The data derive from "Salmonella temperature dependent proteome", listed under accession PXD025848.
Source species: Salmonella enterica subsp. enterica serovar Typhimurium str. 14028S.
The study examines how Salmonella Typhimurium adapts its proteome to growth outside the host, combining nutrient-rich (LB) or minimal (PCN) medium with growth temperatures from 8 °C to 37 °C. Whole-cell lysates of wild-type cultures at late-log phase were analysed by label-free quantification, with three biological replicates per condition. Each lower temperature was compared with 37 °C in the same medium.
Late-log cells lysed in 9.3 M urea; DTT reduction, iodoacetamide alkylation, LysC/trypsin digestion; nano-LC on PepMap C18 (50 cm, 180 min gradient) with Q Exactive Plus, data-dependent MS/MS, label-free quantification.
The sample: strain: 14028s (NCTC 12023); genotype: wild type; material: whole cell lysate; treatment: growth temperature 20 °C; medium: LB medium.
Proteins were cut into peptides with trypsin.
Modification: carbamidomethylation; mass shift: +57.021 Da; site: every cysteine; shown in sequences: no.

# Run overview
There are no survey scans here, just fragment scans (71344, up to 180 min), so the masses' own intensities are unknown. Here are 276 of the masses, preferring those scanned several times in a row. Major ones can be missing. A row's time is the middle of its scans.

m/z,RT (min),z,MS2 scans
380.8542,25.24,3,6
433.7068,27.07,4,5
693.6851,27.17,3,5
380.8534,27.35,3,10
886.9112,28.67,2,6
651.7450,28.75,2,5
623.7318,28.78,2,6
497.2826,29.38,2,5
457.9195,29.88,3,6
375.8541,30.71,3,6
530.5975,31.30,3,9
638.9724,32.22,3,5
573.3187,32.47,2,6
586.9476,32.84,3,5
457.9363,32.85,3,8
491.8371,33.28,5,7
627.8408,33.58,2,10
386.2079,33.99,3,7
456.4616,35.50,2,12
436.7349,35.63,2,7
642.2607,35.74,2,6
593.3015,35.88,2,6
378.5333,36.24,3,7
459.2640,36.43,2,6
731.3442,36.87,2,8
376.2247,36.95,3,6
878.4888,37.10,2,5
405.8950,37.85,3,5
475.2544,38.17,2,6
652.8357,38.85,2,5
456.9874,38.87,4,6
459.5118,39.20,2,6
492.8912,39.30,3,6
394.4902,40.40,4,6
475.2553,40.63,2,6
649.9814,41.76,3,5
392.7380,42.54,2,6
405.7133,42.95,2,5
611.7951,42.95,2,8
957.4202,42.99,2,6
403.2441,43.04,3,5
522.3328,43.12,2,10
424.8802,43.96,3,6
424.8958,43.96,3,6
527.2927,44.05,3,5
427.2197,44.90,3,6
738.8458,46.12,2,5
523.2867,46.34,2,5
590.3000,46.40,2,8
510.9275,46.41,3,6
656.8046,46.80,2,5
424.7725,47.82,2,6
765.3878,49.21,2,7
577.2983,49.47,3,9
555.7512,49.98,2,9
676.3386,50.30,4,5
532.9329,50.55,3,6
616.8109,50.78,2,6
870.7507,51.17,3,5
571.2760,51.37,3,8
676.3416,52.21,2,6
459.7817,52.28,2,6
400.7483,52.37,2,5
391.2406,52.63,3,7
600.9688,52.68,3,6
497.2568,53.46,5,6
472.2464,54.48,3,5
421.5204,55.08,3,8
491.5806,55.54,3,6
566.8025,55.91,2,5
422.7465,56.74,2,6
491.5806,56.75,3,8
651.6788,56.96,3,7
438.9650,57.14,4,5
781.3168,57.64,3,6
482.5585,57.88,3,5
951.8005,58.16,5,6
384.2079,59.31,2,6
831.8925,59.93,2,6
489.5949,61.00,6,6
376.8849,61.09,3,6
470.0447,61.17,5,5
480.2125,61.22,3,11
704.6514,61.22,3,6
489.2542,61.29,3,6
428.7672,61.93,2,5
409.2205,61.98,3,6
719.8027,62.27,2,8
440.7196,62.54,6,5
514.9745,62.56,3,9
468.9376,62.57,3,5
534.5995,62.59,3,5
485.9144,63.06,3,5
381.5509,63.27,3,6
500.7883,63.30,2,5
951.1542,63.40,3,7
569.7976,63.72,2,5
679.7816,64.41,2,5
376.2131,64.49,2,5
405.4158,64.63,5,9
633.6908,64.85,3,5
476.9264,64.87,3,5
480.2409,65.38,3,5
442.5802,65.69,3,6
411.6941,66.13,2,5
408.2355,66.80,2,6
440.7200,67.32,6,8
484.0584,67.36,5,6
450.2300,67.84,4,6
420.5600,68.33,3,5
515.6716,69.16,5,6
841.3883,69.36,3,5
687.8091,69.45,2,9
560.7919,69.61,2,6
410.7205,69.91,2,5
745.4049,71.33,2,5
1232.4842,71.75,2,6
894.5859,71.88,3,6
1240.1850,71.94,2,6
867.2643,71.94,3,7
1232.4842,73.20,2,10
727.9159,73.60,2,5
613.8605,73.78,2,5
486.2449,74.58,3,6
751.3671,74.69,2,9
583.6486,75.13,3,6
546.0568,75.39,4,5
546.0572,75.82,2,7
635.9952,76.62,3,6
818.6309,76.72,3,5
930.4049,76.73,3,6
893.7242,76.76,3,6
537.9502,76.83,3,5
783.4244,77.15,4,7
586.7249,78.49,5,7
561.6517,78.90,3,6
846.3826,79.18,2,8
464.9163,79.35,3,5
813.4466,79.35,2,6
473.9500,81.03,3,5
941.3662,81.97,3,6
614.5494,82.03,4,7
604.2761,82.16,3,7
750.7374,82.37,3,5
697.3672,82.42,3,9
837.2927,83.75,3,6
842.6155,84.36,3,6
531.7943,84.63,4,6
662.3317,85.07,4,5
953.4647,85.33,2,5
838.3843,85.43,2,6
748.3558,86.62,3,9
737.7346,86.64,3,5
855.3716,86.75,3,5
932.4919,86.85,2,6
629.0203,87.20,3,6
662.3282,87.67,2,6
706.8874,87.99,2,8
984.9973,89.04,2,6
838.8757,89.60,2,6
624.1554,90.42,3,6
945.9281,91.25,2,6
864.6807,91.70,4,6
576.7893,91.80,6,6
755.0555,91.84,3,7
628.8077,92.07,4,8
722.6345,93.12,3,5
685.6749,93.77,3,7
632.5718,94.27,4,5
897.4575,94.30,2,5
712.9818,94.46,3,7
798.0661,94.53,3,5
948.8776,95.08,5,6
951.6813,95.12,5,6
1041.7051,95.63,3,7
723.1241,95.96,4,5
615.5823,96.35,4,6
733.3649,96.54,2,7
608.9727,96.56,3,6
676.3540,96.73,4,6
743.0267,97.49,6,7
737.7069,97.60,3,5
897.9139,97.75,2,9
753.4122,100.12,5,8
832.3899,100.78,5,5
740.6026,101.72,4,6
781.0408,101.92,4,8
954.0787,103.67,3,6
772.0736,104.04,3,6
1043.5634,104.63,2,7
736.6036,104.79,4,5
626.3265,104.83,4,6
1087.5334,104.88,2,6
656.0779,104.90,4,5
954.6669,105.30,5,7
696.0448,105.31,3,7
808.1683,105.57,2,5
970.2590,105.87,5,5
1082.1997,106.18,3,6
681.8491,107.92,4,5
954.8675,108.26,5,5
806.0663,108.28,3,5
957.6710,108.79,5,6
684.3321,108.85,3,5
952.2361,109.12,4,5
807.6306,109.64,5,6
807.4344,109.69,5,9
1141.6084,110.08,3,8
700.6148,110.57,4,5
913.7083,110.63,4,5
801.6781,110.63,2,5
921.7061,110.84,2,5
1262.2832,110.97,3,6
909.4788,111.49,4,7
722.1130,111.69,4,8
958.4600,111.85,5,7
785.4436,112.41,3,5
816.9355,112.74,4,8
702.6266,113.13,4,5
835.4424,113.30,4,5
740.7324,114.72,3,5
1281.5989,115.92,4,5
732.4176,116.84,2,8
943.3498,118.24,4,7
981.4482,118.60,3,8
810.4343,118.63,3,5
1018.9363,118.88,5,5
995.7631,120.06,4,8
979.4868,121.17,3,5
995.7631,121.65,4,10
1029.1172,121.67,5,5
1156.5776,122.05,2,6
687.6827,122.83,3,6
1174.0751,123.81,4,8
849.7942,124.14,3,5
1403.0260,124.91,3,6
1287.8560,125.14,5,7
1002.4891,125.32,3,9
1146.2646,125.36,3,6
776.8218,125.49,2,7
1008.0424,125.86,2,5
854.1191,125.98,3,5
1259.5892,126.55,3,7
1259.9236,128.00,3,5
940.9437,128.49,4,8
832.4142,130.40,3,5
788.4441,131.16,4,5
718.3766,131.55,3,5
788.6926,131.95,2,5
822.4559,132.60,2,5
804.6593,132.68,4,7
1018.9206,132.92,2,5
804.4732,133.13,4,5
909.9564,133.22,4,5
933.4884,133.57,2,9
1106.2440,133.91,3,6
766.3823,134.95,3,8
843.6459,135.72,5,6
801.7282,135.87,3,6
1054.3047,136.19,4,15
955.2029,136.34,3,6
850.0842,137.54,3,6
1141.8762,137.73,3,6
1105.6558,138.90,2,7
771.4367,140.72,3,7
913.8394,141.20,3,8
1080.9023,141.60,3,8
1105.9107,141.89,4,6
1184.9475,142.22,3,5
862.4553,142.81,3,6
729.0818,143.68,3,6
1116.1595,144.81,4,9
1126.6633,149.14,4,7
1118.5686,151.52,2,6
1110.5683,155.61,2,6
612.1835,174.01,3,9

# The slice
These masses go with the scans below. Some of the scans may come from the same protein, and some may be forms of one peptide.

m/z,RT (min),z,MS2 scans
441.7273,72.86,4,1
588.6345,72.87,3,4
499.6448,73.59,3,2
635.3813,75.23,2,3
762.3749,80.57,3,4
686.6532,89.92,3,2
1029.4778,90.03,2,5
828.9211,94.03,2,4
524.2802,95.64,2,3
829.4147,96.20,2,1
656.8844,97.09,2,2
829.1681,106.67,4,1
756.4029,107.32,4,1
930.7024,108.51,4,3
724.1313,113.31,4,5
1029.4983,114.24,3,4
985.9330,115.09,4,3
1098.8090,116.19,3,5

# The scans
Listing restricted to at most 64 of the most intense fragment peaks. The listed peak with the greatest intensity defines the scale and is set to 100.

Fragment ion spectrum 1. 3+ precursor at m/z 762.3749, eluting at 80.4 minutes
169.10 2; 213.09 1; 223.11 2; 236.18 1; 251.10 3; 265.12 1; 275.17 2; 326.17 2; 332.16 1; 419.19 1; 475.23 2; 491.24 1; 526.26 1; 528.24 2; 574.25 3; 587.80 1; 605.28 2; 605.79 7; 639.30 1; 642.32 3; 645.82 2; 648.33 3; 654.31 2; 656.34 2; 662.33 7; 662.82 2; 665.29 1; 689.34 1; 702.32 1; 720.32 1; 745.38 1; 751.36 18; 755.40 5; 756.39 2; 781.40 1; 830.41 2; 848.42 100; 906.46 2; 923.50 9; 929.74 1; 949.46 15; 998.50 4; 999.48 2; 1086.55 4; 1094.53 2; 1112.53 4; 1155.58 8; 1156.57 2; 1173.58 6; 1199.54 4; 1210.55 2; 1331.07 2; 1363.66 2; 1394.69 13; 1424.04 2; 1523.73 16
Identified fragments: 848.42 is y8 | 751.36 is y7 | 949.46 is y9 | 923.50 is b9 | 1155.58 is b11-H2O | 1173.58 is b11 | 755.40 is b7 | 1112.53 is y10 | 1086.55 is b10 | 1199.54 is y11 | 574.25 is int. PPYTD | 642.32 is b6 | 251.10 is int. YS | 830.41 is y8-H2O | 223.11 is int. YS-CO | 1156.57 is b11-NH3 | 654.31 is y6 | 475.23 is y9^2+ | 906.46 is b9-NH3 | 169.10 is int. PA | 326.17 is int. DLP | 275.17 is y3 | 265.12 is int. YT | 491.24 is y5 | 419.19 is int. PAYS | 332.16 is int. PAY
Best match: VKNQGDLPAYSYTPPYTDGAK [almost certain]
From: Periplasmic oligopeptide-binding protein OppA (oppA, P06202)

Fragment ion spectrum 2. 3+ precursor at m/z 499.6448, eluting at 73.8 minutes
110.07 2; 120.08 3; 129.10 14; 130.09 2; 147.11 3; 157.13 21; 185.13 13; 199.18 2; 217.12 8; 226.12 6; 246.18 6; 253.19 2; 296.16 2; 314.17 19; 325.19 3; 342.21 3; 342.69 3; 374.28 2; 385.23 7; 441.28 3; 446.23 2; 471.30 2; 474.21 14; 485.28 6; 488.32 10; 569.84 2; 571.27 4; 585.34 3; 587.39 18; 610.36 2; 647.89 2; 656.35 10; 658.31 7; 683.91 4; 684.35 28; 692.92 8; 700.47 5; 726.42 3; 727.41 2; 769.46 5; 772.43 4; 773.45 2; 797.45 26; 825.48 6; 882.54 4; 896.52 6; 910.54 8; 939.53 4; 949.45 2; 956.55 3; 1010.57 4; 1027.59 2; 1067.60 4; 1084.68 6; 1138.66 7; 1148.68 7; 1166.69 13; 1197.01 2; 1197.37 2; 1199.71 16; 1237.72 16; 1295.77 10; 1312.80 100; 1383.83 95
Identified fragments: 1312.80 is y11 | 1383.83 is y12 | 797.45 is b7 | 157.13 is a2 | 587.39 is y5 | 1199.71 is y10 | 129.10 is y1-H2O | 185.13 is b2 | 488.32 is y4 | 1295.77 is y11-NH3 | 910.54 is b8 | 246.18 is y2 | 1084.68 is y9 | 700.47 is y6 | 769.46 is a7 | 882.54 is a8 | 683.91 is y12-NH3^2+ | 342.21 is int. VNK | 147.11 is y1 | 441.28 is int. VNKV | 342.69 is b6^2+ | 374.28 is y3 | 130.09 is y1-NH3 | 647.89 is y11-H2O^2+
Best match: LALDRDIIVNKVK [almost certain]
From: Periplasmic oligopeptide-binding protein OppA (oppA, P06202)

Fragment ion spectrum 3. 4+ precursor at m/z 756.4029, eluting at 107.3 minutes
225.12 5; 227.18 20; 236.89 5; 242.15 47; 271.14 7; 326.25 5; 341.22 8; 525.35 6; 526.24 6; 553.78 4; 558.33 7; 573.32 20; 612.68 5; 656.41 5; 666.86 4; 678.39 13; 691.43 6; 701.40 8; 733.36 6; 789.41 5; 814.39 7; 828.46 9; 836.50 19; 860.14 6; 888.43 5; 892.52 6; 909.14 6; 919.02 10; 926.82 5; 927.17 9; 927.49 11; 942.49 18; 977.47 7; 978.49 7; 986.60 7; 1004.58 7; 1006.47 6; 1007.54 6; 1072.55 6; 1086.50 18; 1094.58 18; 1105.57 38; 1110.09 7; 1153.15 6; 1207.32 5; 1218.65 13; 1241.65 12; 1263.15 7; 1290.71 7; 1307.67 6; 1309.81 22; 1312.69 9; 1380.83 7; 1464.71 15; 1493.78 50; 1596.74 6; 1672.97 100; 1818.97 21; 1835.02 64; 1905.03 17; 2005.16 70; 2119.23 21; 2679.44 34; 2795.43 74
Identified fragments: 2795.43 is y25 | 1105.57 is y9 | 227.18 is b2 | 942.49 is y8 | 1905.03 is y16 | 1218.65 is y10 | 828.46 is y7 | 1110.09 is y19^2+ | 525.35 is y4
Best match: LLAEAGFTADKPLTFDLLYNTSDLHKK via the M+1 peak [highly likely]
From: Periplasmic oligopeptide-binding protein OppA (oppA, P06202)

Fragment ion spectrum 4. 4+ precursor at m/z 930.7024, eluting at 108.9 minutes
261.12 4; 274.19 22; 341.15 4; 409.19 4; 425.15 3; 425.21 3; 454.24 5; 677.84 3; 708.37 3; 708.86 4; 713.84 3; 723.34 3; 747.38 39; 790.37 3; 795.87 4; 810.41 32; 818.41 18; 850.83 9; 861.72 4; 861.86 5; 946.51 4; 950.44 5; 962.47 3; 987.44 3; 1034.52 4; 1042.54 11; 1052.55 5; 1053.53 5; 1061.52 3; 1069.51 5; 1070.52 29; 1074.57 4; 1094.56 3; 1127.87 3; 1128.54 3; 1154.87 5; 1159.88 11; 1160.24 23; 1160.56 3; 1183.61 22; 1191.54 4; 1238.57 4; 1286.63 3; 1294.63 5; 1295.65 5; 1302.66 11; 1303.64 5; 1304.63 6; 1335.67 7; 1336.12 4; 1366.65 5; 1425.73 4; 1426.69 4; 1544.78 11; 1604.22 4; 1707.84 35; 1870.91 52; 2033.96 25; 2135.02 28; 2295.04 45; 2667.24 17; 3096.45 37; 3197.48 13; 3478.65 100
Identified fragments: 1870.91 is y15 | 2295.04 is y18 | 747.38 is y6 | 1707.84 is y14 | 2135.02 is y17 | 2033.96 is y16 | 274.19 is y2 | 818.41 is y7 | 1159.88 is y28^3+ | 1302.66 is y11 | 1544.78 is y13 | 454.24 is b4 | 1294.63 is b11-H2O | 1052.55 is b9 | 1295.65 is b11-NH3 | 1074.57 is y9 | 1425.73 is b12 | 1034.52 is b9-H2O | 946.51 is y8 | 261.12 is int. PY | 341.15 is int. PNE | 425.15 is int. CTY | 708.37 is y12^2+
Best match: EIPNEVRVDPYLCTYYYEINNQKAPFNDVR [almost certain]
From: Periplasmic oligopeptide-binding protein OppA (oppA, P06202)

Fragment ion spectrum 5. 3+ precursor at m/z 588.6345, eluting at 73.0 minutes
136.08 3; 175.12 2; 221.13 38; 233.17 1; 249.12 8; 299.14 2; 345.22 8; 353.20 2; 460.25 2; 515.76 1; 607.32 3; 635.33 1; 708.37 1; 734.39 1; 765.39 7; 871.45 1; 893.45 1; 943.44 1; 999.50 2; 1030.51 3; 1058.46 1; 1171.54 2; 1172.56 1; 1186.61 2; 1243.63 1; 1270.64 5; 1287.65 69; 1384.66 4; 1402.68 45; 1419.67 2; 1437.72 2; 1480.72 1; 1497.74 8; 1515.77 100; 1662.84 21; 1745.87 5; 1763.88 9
Identified fragments: 1515.77 is y13 | 1287.65 is y11 | 1402.68 is y12 | 221.13 is a2 | 1662.84 is y14 | 1763.88 is precursor | 249.12 is b2 | 345.22 is y3 | 765.39 is y7 | 1270.64 is y11-NH3 | 1384.66 is y12-H2O | 607.32 is y5 | 1030.51 is y9 | 175.12 is y1 | 1186.61 is y10 | 1419.67 is b12 | 999.50 is b8 | 460.25 is y4 | 708.37 is y6 | 893.45 is y8 | 635.33 is y11-H2O^2+ | 871.45 is b7 | 515.76 is y9^2+
Best match: TFLDTRHQGTFDVAR [almost certain]
From: Periplasmic oligopeptide-binding protein OppA (oppA, P06202)

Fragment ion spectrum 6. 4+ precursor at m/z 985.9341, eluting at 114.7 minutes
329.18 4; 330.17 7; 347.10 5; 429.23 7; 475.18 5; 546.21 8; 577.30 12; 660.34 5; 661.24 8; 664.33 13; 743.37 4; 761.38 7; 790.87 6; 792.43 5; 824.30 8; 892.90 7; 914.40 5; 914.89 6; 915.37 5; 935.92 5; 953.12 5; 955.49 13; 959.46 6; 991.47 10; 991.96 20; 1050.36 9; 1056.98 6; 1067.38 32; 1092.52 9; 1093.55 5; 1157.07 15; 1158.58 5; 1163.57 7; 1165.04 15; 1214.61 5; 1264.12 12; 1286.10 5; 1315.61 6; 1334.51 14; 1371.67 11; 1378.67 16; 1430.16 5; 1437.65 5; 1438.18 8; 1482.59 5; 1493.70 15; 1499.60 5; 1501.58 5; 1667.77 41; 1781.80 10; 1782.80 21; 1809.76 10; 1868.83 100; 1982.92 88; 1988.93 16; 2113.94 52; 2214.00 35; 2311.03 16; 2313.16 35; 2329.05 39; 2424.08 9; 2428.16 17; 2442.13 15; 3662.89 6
Identified fragments: 1982.92 is y18 | 2113.94 is y19 | 1667.77 is y15 | 2329.05 is y21 | 1067.38 is b9 | 1782.80 is y16 | 991.96 is y18^2+ | 1378.67 is y12 | 2311.03 is y21-H2O | 1493.70 is y13 | 1165.04 is y21^2+ | 2442.13 is y22 | 1334.51 is b12-H2O | 664.33 is y6 | 955.49 is y8 | 577.30 is y5 | 1809.76 is b16-H2O | 2424.08 is y22-H2O | 1050.36 is b9-NH3 | 546.21 is b5 | 824.30 is b7 | 661.24 is b6 | 1163.57 is y10 | 790.87 is y14^2+ | 1499.60 is b13 | 347.10 is int. CAD | 792.43 is y7 | 660.34 is int. PTSFLN | 475.18 is b4 | 1286.10 is y23-H2O^2+ | 1437.65 is y26^2+ | 329.18 is int. LNT
Best match: AGWCADYNEPTSFLNTMLSDSSN[Deamidated]NTAHYKSPAFDK [highly likely]
From: Periplasmic oligopeptide-binding protein OppA (oppA, P06202)

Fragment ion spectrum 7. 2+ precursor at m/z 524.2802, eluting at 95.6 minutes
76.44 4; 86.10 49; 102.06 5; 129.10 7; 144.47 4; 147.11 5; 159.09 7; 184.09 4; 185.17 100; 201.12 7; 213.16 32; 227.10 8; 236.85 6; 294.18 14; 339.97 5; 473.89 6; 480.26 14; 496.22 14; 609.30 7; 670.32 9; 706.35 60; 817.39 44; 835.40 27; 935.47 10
Identified fragments: 185.17 is a2 | 706.35 is y5 | 86.10 is imm L/I | 817.39 is y6-H2O | 213.16 is b2 | 835.40 is y6 | 294.18 is y2 | 480.26 is y3 | 227.10 is int. EP | 609.30 is y4 | 159.09 is imm W | 129.10 is y1-H2O | 102.06 is imm E | 147.11 is y1
Best match: LVEPEWFK [almost certain]
From: Periplasmic oligopeptide-binding protein OppA (oppA, P06202)

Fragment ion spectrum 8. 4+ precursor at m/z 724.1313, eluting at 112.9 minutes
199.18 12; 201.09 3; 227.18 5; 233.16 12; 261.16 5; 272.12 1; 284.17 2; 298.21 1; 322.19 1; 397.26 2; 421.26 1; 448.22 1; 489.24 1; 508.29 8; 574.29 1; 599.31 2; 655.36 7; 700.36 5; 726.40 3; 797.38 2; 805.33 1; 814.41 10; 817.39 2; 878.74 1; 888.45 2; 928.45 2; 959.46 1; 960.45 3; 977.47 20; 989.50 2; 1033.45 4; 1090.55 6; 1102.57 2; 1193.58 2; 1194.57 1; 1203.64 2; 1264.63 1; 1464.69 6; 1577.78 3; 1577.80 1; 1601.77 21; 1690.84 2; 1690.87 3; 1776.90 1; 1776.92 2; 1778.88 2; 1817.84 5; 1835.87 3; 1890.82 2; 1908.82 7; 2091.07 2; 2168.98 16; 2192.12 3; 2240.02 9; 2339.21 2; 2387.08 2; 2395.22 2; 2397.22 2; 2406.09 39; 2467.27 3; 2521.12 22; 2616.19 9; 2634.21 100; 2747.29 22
Identified fragments: 977.47 is y8 | 199.18 is a2 | 814.41 is y7 | 655.36 is b13-H2O^2+ | 1090.55 is y9 | 227.18 is b2 | 700.36 is y6 | 2467.27 is y22 | 2192.12 is y19 | 1690.87 is b16 | 960.45 is y8-NH3 | 797.38 is y7-NH3 | 2091.07 is y18 | 1203.64 is y10 | 599.31 is y5 | 989.50 is b10 | 284.17 is y2 | 397.26 is y3 | 1776.92 is y15 | 2339.21 is y20 | 272.12 is int. AEA | 298.21 is b3 | 489.24 is y8^2+ | 959.46 is y8-H2O | 574.29 is int. PLTFD
Best match: LLAEAGFTADKPLTFDLLYNTSDLHK [almost certain]
From: Periplasmic oligopeptide-binding protein OppA (oppA, P06202)
Another precursor seems to contribute: FLIDSRDTETDSRLEGMSDAFSVFR/4 at m/z 724.35, with 261.16 is b2 | 322.19 is y2 | 421.26 is y3 | 508.29 is y4 | 726.40 is y6 | 928.45 is y8 | 1601.77 is y14 | 1835.87 is b16 | 2168.98 is b19 | 2240.02 is b20 | 2387.08 is b21 | 2406.09 is y21 | 2521.12 is y22 | 2634.21 is y23 | 2747.29 is y24

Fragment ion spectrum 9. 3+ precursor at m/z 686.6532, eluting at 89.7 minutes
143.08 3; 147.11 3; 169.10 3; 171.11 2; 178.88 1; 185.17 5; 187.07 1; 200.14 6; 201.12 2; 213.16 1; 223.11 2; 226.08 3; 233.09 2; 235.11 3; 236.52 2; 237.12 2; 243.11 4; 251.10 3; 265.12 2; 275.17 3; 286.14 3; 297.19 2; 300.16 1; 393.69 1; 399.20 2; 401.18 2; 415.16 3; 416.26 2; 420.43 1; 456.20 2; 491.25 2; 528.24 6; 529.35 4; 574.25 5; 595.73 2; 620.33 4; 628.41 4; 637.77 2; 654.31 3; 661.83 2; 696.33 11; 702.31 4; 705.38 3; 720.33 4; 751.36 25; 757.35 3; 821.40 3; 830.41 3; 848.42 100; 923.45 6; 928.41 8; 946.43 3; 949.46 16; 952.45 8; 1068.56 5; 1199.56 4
Compared with scan 1, the neutral mass is about 227.17 Da lighter. Shared peaks include scan 1's y3, y5, y6, y7, y8, y9 and y11. Moved by the same mass: that scan's b6 to 415.16 (b4 here), b7 to 528.24 (b5 here), b9 to 696.33 (b7 here), b11 to 946.43 (b9 here).
Identified fragments: 848.42 is y8 | 751.36 is y7 | 949.46 is y9 | 696.33 is b7 | 928.41 is b9-H2O | 528.24 is b5 | 200.14 is y2-H2O | 574.25 is int. PPYTD | 243.11 is b2 | 1199.56 is y11 | 757.35 is y14-NH3^2+ | 415.16 is b4 | 275.17 is y3 | 946.43 is b9 | 654.31 is y6 | 235.11 is int. AY | 830.41 is y8-H2O | 226.08 is b2-NH3 | 286.14 is int. GDL | 169.10 is int. PA | 251.10 is int. YS | 147.11 is y1 | 265.12 is int. YT | 237.12 is y5-H2O^2+ | 223.11 is int. YS-CO | 201.12 is y2-NH3 | 233.09 is int. YS-H2O | 491.25 is y5
Best match: NQGDLPAYSYTPPYTDGAK [almost certain]
From: Periplasmic oligopeptide-binding protein OppA (oppA, P06202)

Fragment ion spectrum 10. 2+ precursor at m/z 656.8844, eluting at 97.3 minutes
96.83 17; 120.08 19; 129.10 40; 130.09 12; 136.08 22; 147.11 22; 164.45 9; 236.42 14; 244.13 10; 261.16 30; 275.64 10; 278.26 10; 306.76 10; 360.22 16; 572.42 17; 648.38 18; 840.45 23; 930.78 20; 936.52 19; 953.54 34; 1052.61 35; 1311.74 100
Identified fragments: 129.10 is a1 | 1052.61 is b9 | 953.54 is b8 | 261.16 is y2 | 840.45 is b7 | 147.11 is y1 | 936.52 is b8-NH3 | 648.38 is precursor-NH3^2+ | 360.22 is y3 | 130.09 is y1-NH3 | 244.13 is y2-NH3
Best match: [Carbamyl]-LALDRDIIVNK [less likely]
From: Periplasmic oligopeptide-binding protein OppA (oppA, P06202), if the peptide is right

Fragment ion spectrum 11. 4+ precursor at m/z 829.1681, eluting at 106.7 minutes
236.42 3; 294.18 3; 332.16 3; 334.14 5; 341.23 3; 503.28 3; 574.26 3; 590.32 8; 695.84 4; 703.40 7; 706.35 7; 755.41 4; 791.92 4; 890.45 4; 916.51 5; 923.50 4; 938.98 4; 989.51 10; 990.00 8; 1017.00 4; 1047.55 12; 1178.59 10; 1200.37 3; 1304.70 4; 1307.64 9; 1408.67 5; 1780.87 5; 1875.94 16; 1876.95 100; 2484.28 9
Compared with scan 1, this peptide measures about 1028.54 Da heavier. The peaks in common include scan 1's b7 and b9. Moved by the same mass, divided by the ion's charge: that scan's y8 to 1876.95 (y16 here), y9^2+ to 989.51 (y17^2+ here).
Identified fragments: 1876.95 is y16 | 1047.55 is y8 | 989.51 is y17^2+ | 706.35 is y5 | 890.45 is y15^2+ | 938.98 is y16^2+ | 755.41 is b7 | 923.50 is b9 | 294.18 is y2 | 332.16 is int. PAY
Best match: VKNQGDLPAYSYTPPYTDGAKLVEPEWFK [highly likely]
From: Periplasmic oligopeptide-binding protein OppA (oppA, P06202)
Another precursor seems to contribute: YSTEMMNVISAGLDK/2 at m/z 829.89, with 503.28 is y5 | 590.32 is y6 | 703.40 is y7 | 916.51 is y9 | 1178.59 is y11 | 1307.64 is y12

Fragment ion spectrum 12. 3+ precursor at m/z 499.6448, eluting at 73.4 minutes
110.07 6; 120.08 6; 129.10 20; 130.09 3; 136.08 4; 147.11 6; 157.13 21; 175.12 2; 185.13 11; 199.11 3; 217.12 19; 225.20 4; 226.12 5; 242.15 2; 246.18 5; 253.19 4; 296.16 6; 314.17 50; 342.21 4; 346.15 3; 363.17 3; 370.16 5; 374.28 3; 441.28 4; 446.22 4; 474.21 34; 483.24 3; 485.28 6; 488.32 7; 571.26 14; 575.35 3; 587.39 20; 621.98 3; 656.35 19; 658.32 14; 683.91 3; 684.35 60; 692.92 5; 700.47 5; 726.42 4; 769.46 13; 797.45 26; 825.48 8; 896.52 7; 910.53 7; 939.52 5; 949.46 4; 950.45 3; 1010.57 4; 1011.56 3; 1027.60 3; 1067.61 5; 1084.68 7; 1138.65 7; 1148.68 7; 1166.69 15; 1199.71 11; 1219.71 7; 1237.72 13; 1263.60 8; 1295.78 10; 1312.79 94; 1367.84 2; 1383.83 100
Same precursor as scan 2 and at about the same time. The peaks in common include that scan's y3, y4, y5, y6, y9, y10, y11 and y12.
Identified fragments: 1383.83 is y12 | 1312.79 is y11 | 797.45 is b7 | 157.13 is a2 | 587.39 is y5 | 129.10 is y1-H2O | 769.46 is a7 | 1199.71 is y10 | 185.13 is b2 | 1295.78 is y11-NH3 | 910.53 is b8 | 488.32 is y4 | 1084.68 is y9 | 147.11 is y1 | 700.47 is y6 | 246.18 is y2 | 441.28 is int. VNKV | 342.21 is int. VNK | 130.09 is y1-NH3 | 374.28 is y3 | 683.91 is y12-NH3^2+
Best match: LALDRDIIVNKVK [almost certain]
From: Periplasmic oligopeptide-binding protein OppA (oppA, P06202)

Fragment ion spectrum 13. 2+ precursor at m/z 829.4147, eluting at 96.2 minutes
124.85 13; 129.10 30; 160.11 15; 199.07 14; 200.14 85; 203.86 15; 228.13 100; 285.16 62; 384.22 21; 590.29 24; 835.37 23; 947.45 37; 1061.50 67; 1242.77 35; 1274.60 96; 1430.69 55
Identified fragments: 228.13 is b2 | 1274.60 is y10 | 200.14 is a2 | 1061.50 is y8 | 285.16 is b3 | 1430.69 is y12 | 947.45 is y7 | 129.10 is y1-H2O | 590.29 is y4 | 384.22 is b4
Best match: NLGVNVNLEN[Deamidated]QEWK [highly likely]
From: Periplasmic oligopeptide-binding protein OppA (oppA, P06202)

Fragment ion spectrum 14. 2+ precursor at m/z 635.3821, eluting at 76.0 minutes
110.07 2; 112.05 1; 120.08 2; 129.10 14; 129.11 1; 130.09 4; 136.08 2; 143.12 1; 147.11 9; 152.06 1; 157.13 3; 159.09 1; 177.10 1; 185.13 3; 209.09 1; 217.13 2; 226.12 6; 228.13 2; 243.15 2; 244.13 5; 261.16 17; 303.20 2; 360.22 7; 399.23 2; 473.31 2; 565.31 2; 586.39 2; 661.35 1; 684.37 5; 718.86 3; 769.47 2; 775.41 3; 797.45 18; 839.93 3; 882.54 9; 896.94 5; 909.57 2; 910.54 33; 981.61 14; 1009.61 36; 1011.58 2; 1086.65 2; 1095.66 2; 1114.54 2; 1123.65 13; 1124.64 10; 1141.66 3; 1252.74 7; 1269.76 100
Compared with scan 2, this peptide measures about 227.16 Da lighter. The peaks in common include that scan's b2, b7, b8 and y1. Moved by the same mass: that scan's y4 to 261.16 (y2 here), y5 to 360.22 (y3 here), y6 to 473.31 (y4 here).
Identified fragments: 1269.76 is precursor | 1009.61 is b9 | 910.54 is b8 | 797.45 is b7 | 261.16 is y2 | 129.10 is y1-H2O | 981.61 is a9 | 1123.65 is b10 | 147.11 is y1 | 882.54 is a8 | 360.22 is y3 | 244.13 is y2-NH3 | 684.37 is b6 | 130.09 is y1-NH3 | 185.13 is b2 | 157.13 is a2 | 1095.66 is a10 | 473.31 is y4 | 243.15 is y2-H2O | 586.39 is y5 | 399.23 is b7^2+
Best match: LALDRDIIVNK [almost certain]
From: Periplasmic oligopeptide-binding protein OppA (oppA, P06202)

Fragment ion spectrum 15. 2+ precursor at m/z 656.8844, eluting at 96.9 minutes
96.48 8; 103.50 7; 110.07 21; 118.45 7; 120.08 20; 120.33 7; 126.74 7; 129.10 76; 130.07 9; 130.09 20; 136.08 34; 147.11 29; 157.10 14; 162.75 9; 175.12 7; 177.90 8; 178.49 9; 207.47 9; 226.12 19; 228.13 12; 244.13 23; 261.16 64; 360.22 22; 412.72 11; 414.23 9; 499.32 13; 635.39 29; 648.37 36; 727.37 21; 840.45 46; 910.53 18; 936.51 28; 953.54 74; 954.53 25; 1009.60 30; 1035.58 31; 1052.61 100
Relative to scan 14, the neutral mass is about 43.00 Da heavier. Recurring here: scan 14's y1, y2 and y3. Moved by the same mass: scan 14's b2 to 228.13, b7 to 840.45, b8 to 953.54, b9 to 1052.61.
Identified fragments: 1052.61 is b9 | 129.10 is a1 | 953.54 is b8 | 261.16 is y2 | 840.45 is b7 | 648.37 is precursor-NH3^2+ | 1035.58 is b9-NH3 | 147.11 is y1 | 936.51 is b8-NH3 | 244.13 is y2-NH3 | 360.22 is y3 | 130.09 is y1-NH3 | 157.10 is b1 | 228.13 is b2
Best match: [Carbamyl]-LALDRDIIVNK [highly likely]
From: Periplasmic oligopeptide-binding protein OppA (oppA, P06202)

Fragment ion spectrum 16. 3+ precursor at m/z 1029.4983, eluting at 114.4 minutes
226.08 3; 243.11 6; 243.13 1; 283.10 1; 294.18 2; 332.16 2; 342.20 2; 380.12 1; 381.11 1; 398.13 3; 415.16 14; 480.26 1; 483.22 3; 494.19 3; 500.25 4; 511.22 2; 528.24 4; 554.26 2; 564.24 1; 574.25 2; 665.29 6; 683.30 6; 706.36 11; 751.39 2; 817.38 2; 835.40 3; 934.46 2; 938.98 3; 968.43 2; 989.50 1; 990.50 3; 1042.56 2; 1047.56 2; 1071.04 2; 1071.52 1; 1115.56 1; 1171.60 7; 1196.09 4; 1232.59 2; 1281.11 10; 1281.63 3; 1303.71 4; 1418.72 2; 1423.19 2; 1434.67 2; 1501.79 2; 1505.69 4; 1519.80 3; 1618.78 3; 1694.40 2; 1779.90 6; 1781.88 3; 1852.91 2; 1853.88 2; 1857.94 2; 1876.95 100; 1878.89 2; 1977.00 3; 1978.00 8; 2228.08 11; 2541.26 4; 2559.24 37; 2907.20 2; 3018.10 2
Relative to scan 11, the neutral mass is about 227.17 Da lighter. Recurring here: scan 11's y2, y5, y8, y16, y16^2+ and y17^2+. Shifted by that mass: scan 11's b7 to 528.24 (b5 here).
Identified fragments: 1876.95 is y16 | 2559.24 is y22 | 415.16 is b4 | 2228.08 is y19 | 706.36 is y5 | 1978.00 is y17 | 243.11 is b2 | 1779.90 is y15 | 683.30 is int. PAYSYT | 1196.09 is y20^2+ | 528.24 is b5 | 500.25 is a5 | 1303.71 is y11 | 2541.26 is y22-H2O | 398.13 is b4-NH3 | 226.08 is b2-NH3 | 938.98 is y16^2+ | 835.40 is y6 | 934.46 is y7 | 332.16 is int. PAY | 511.22 is b5-NH3 | 574.25 is int. PPYTD | 342.20 is int. LVE | 751.39 is y13-H2O^2+ | 1047.56 is y8 | 817.38 is y6-H2O | 1071.04 is y18^2+ | 294.18 is y2 | 480.26 is y3 | 989.50 is y17^2+ | 283.10 is b3-NH3
Best match: NQGDLPAYSYTPPYTDGAKLVEPEWFK [almost certain]
From: Periplasmic oligopeptide-binding protein OppA (oppA, P06202)

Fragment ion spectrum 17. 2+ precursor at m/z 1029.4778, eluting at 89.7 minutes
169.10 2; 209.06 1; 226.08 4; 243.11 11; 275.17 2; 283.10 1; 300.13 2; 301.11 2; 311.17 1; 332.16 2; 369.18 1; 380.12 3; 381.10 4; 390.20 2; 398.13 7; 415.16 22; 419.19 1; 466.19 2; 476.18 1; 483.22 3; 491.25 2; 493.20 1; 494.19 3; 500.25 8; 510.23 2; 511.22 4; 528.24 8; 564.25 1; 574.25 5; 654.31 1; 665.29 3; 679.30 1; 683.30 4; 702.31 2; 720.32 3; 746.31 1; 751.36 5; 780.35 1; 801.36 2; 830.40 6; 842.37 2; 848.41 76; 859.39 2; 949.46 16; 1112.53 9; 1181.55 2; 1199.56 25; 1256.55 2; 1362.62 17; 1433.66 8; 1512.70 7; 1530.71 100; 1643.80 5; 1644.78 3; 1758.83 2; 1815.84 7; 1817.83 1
The same neutral mass as scan 9, in a different charge state and at about the same time. The peaks in common include scan 9's b5, y3, y5, y6, y7, y8, y9 and y11.
Identified fragments: 1530.71 is y14 | 848.41 is y8 | 1199.56 is y11 | 415.16 is b4 | 1362.62 is y12 | 949.46 is y9 | 243.11 is b2 | 1112.53 is y10 | 500.25 is a5 | 1433.66 is y13 | 528.24 is b5 | 398.13 is b4-NH3 | 1512.70 is y14-H2O | 1815.84 is y17 | 830.40 is y8-H2O | 1643.80 is y15 | 751.36 is y7 | 574.25 is int. PPYTD | 511.22 is b5-NH3 | 226.08 is b2-NH3 | 683.30 is int. PAYSYT | 842.37 is b8-NH3 | 491.25 is y5 | 301.11 is int. QGD | 859.39 is b8 | 275.17 is y3 | 300.13 is b3 | 390.20 is y4 | 510.23 is b5-H2O | 1758.83 is y16 | 169.10 is int. PA | 332.16 is int. PAY | 1181.55 is y11-H2O | 654.31 is y6 | 679.30 is b7-NH3 | 419.19 is int. PAYS | 283.10 is b3-NH3
Best match: NQGDLPAYSYTPPYTDGAK [almost certain]
From: Periplasmic oligopeptide-binding protein OppA (oppA, P06202)

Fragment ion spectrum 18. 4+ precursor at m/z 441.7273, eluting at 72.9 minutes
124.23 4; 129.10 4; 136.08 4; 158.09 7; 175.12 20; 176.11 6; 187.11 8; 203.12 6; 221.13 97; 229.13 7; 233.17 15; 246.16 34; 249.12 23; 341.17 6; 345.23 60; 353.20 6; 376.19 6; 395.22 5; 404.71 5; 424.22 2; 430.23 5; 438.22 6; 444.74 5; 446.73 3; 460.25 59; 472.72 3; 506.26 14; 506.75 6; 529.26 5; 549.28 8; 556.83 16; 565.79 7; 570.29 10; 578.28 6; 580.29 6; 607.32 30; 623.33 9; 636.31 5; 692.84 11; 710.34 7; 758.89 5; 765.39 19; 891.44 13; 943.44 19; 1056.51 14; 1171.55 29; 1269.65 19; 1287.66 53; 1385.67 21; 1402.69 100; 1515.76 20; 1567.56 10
The same neutral mass as scan 5, at another charge and at about the same time. Shared peaks include scan 5's y1, y3, y4, y5, y7, y11, y12 and y13.
Identified fragments: 1402.69 is y12 | 221.13 is a2 | 345.23 is y3 | 460.25 is y4 | 1287.66 is y11 | 246.16 is y2 | 607.32 is y5 | 249.12 is b2 | 1385.67 is y12-NH3 | 1515.76 is y13 | 175.12 is y1 | 765.39 is y7 | 1269.65 is y11-H2O | 1056.51 is b9 | 692.84 is y12-H2O^2+ | 570.29 is b10-H2O^2+ | 229.13 is y2-NH3 | 158.09 is y1-NH3 | 710.34 is b12^2+ | 578.28 is b5 | 506.75 is y9-H2O^2+ | 438.22 is y8-H2O^2+ | 395.22 is int. TRH
Best match: TFLDTRHQGTFDVAR [almost certain]
From: Periplasmic oligopeptide-binding protein OppA (oppA, P06202)

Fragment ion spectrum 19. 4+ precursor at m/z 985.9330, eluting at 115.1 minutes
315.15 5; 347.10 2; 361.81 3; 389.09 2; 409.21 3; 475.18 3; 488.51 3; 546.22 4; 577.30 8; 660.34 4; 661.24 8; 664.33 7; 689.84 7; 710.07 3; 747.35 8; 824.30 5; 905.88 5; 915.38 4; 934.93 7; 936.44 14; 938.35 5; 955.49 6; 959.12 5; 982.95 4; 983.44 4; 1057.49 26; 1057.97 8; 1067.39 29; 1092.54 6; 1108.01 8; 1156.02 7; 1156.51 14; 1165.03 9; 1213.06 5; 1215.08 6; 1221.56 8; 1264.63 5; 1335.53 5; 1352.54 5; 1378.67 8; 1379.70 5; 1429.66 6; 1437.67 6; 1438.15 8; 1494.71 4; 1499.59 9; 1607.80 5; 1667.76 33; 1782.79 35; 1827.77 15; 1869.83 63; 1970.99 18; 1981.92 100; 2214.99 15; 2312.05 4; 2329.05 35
The same precursor as scan 6 and at about the same time. Recurring here: that scan's y6, y8, y12, y15, y16, y21, y21^2+ and y26^2+.
Identified fragments: 1869.83 is y17 | 2329.05 is y21 | 1782.79 is y16 | 1667.76 is y15 | 1067.39 is b9 | 1057.49 is y19^2+ | 2214.99 is y20 | 1827.77 is b16 | 1156.51 is y21-NH3^2+ | 1165.03 is y21^2+ | 1499.59 is b13 | 1108.01 is y20^2+ | 661.24 is b6 | 747.35 is y13^2+ | 1221.56 is y22^2+ | 577.30 is y5 | 1378.67 is y12 | 664.33 is y6 | 689.84 is y12^2+ | 1156.02 is y21-H2O^2+ | 1092.54 is y9 | 955.49 is y8 | 1437.67 is y26^2+ | 1352.54 is b12 | 1264.63 is y11 | 824.30 is b7 | 1213.06 is y22-NH3^2+ | 315.15 is b3 | 938.35 is b8 | 983.44 is y18-NH3^2+ | 660.34 is int. PTSFLN | 982.95 is y18-H2O^2+ | 546.22 is b5 | 2312.05 is y21-NH3 | 475.18 is b4 | 409.21 is y3 | 347.10 is int. CAD
Best match: AGWCADYNEPTSFLNTMLSDSSN[Deamidated]NTAHYKSPAFDK [almost certain]
From: Periplasmic oligopeptide-binding protein OppA (oppA, P06202)

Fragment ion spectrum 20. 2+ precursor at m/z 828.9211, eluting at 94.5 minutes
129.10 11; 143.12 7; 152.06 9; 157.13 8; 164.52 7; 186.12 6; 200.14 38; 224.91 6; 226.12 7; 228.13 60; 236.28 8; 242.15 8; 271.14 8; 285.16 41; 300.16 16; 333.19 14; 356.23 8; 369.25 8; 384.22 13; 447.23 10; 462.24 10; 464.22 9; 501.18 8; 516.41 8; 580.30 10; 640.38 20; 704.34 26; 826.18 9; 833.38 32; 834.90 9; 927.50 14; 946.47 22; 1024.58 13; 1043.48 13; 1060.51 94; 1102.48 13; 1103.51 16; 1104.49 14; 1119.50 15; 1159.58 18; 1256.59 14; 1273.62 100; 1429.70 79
Compared with scan 13, the neutral mass is about 0.99 Da lighter. Recurring here: scan 13's b2, b3 and b4. Moved by the same mass: scan 13's y7 to 946.47, y8 to 1060.51, y10 to 1273.62, y12 to 1429.70.
Identified fragments: 1273.62 is y10 | 1060.51 is y8 | 1429.70 is y12 | 228.13 is b2 | 285.16 is b3 | 200.14 is a2 | 833.38 is y6 | 704.34 is y5 | 946.47 is y7 | 1159.58 is y9 | 333.19 is y2 | 1256.59 is y10-NH3 | 1043.48 is y8-NH3 | 384.22 is b4 | 129.10 is y1-H2O | 462.24 is y3 | 580.30 is b6-NH3 | 356.23 is a4 | 271.14 is int. GVN
Best match: NLGVNVNLENQEWK [almost certain]
From: Periplasmic oligopeptide-binding protein OppA (oppA, P06202)

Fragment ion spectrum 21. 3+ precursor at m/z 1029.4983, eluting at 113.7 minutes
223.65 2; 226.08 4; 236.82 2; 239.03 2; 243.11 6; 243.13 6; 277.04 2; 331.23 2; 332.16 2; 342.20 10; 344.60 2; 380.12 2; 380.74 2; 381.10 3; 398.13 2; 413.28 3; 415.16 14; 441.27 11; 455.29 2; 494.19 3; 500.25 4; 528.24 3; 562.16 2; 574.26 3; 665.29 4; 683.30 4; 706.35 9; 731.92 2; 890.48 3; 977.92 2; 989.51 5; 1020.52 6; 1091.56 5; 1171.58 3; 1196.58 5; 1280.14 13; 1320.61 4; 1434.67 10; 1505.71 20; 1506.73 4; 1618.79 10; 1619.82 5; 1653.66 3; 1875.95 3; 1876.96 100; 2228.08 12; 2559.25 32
Same precursor as scan 16. Recurring here: scan 16's b2, b4, b5, y5, y16, y17^2+, y19 and y22.
Identified fragments: 1876.96 is y16 | 2559.25 is y22 | 415.16 is b4 | 1280.14 is y22^2+ | 2228.08 is y19 | 706.35 is y5 | 243.11 is b2 | 989.51 is y17^2+ | 500.25 is a5 | 226.08 is b2-NH3 | 528.24 is b5 | 332.16 is int. PAY | 398.13 is b4-NH3
Best match: NQGDLPAYSYTPPYTDGAKLVEPEWFK [highly likely]
From: Periplasmic oligopeptide-binding protein OppA (oppA, P06202)
Another precursor seems to contribute: IEVVIANNDAMAMGAVEALK/2 at m/z 1030.03, with 243.13 is b2 | 331.23 is y3 | 342.20 is b3 | 441.27 is b4 | 1020.52 is y10 | 1091.56 is y11 | 1434.67 is y14 | 1505.71 is y15 | 1618.79 is y16

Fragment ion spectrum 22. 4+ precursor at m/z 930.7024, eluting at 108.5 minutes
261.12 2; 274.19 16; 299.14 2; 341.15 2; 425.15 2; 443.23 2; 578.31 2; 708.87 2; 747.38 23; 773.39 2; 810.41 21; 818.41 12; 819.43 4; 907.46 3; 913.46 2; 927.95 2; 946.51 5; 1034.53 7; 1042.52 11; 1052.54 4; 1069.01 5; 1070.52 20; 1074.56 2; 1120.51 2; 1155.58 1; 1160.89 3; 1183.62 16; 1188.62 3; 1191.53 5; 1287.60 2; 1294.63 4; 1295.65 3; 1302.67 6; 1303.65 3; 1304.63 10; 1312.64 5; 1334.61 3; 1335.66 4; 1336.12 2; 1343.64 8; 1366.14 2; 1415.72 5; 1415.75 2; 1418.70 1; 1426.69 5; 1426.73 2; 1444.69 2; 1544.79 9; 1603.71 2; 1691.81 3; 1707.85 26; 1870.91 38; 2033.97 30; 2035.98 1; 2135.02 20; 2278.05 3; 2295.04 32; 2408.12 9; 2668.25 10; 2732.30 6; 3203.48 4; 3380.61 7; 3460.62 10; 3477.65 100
The same precursor as scan 4 and at about the same time. The peaks in common include that scan's y9, y11, y13, y14, y15, y16, y17 and y18.
Identified fragments: 3477.65 is y28 | 1870.91 is y15 | 2295.04 is y18 | 2033.97 is y16 | 1707.85 is y14 | 747.38 is y6 | 2135.02 is y17 | 274.19 is y2 | 818.41 is y7 | 3460.62 is y28-NH3 | 2668.25 is y21 | 2408.12 is y19 | 1544.79 is y13 | 1034.53 is b9-H2O | 3380.61 is y27 | 1302.67 is y11 | 946.51 is y8 | 1312.64 is b11 | 1052.54 is b9 | 1294.63 is b11-H2O | 1188.62 is y10 | 2278.05 is y18-NH3 | 1334.61 is y21^2+ | 1074.56 is y9 | 1415.75 is y12 | 341.15 is int. PNE | 261.12 is int. PY | 425.15 is int. CTY
Best match: EIPNEVRVDPYLCTYYYEINNQKAPFNDVR [almost certain]
From: Periplasmic oligopeptide-binding protein OppA (oppA, P06202)

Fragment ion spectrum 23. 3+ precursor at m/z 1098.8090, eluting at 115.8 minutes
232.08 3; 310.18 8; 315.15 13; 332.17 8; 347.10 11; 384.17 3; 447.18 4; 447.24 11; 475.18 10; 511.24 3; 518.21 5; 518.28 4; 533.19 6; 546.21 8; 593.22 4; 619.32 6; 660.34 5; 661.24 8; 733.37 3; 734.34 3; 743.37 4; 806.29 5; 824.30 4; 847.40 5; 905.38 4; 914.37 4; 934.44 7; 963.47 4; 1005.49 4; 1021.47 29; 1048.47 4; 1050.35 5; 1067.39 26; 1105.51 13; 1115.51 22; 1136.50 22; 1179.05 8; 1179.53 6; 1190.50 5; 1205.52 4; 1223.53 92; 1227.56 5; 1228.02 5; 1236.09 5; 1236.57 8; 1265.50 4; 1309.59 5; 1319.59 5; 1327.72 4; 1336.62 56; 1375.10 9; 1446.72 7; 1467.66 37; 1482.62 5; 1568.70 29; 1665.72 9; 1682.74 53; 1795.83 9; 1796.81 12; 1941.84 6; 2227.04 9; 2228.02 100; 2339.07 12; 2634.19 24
Compared with scan 19, the neutral mass is about 646.30 Da lighter. Shared peaks include that scan's b3, b4, b5, b6, b7 and b9. Moved by the same mass, divided by the ion's charge: that scan's y15 to 1021.47 (y9 here), y16 to 1136.50 (y10 here), y17 to 1223.53 (y11 here), y19^2+ to 734.34 (y13^2+ here), y20 to 1568.70 (y14 here).
Identified fragments: 2228.02 is y20 | 1223.53 is y11 | 1336.62 is y12 | 1682.74 is y15 | 1467.66 is y13 | 1568.70 is y14 | 1021.47 is y9 | 1067.39 is b9 | 2634.19 is y23 | 1136.50 is y10 | 1105.51 is y20-H2O^2+ | 315.15 is b3 | 2339.07 is y21-H2O | 347.10 is int. CAD | 447.24 is y3 | 475.18 is b4 | 1375.10 is y24^2+ | 1795.83 is y16 | 1665.72 is y15-NH3 | 310.18 is y2 | 546.21 is b5 | 1179.05 is y21^2+ | 661.24 is b6 | 934.44 is y8 | 619.32 is y5 | 806.29 is b7-H2O | 1050.35 is b9-NH3 | 847.40 is y7 | 1227.56 is y22-NH3^2+ | 660.34 is int. PTSFLN | 1319.59 is y12-NH3 | 447.18 is a4 | 824.30 is b7 | 1205.52 is y11-H2O | 1265.50 is b11 | 734.34 is y13^2+ | 733.37 is y6 | 511.24 is y9^2+ | 232.08 is int. CA
Best match: AGWCADYNEPTSFLNTMLSDSSNNTAHYK [almost certain]
From: Periplasmic oligopeptide-binding protein OppA (oppA, P06202)

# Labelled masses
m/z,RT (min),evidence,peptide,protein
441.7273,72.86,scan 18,TFLDTRHQGTFDVAR,oppA
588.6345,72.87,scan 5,TFLDTRHQGTFDVAR,oppA
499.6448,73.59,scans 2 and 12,LALDRDIIVNKVK,oppA
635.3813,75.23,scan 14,LALDRDIIVNK,oppA
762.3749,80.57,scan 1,VKNQGDLPAYSYTPPYTDGAK,oppA
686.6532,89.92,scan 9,NQGDLPAYSYTPPYTDGAK,oppA
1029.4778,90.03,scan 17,NQGDLPAYSYTPPYTDGAK,oppA
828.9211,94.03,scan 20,NLGVNVNLENQEWK,oppA
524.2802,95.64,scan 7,LVEPEWFK,oppA
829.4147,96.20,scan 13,NLGVNVNLEN[Deamidated]QEWK,oppA
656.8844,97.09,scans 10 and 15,[Carbamyl]-LALDRDIIVNK,oppA
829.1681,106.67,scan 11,VKNQGDLPAYSYTPPYTDGAKLVEPEWFK,oppA
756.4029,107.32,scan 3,LLAEAGFTADKPLTFDLLYNTSDLHKK via the M+1 peak,oppA
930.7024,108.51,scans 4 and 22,EIPNEVRVDPYLCTYYYEINNQKAPFNDVR,oppA
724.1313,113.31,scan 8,LLAEAGFTADKPLTFDLLYNTSDLHK,oppA
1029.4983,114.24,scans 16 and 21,NQGDLPAYSYTPPYTDGAKLVEPEWFK,oppA
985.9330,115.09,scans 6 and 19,AGWCADYNEPTSFLNTMLSDSSN[Deamidated]NTAHYKSPAFDK,oppA
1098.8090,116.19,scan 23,AGWCADYNEPTSFLNTMLSDSSNNTAHYK,oppA

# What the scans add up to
- Scans 1, 2, 3, 4, 5, 6, 7, 8, 9, 11, 12, 13, 14, 15, 16, 17, 18, 19, 20, 21, 22 and 23: 14 peptides of Periplasmic oligopeptide-binding protein OppA (oppA, P06202). These scans cover residues 285-314, 321-360, 373-399 and 411-474 of its 543 residues. Scan 10 may belong here too.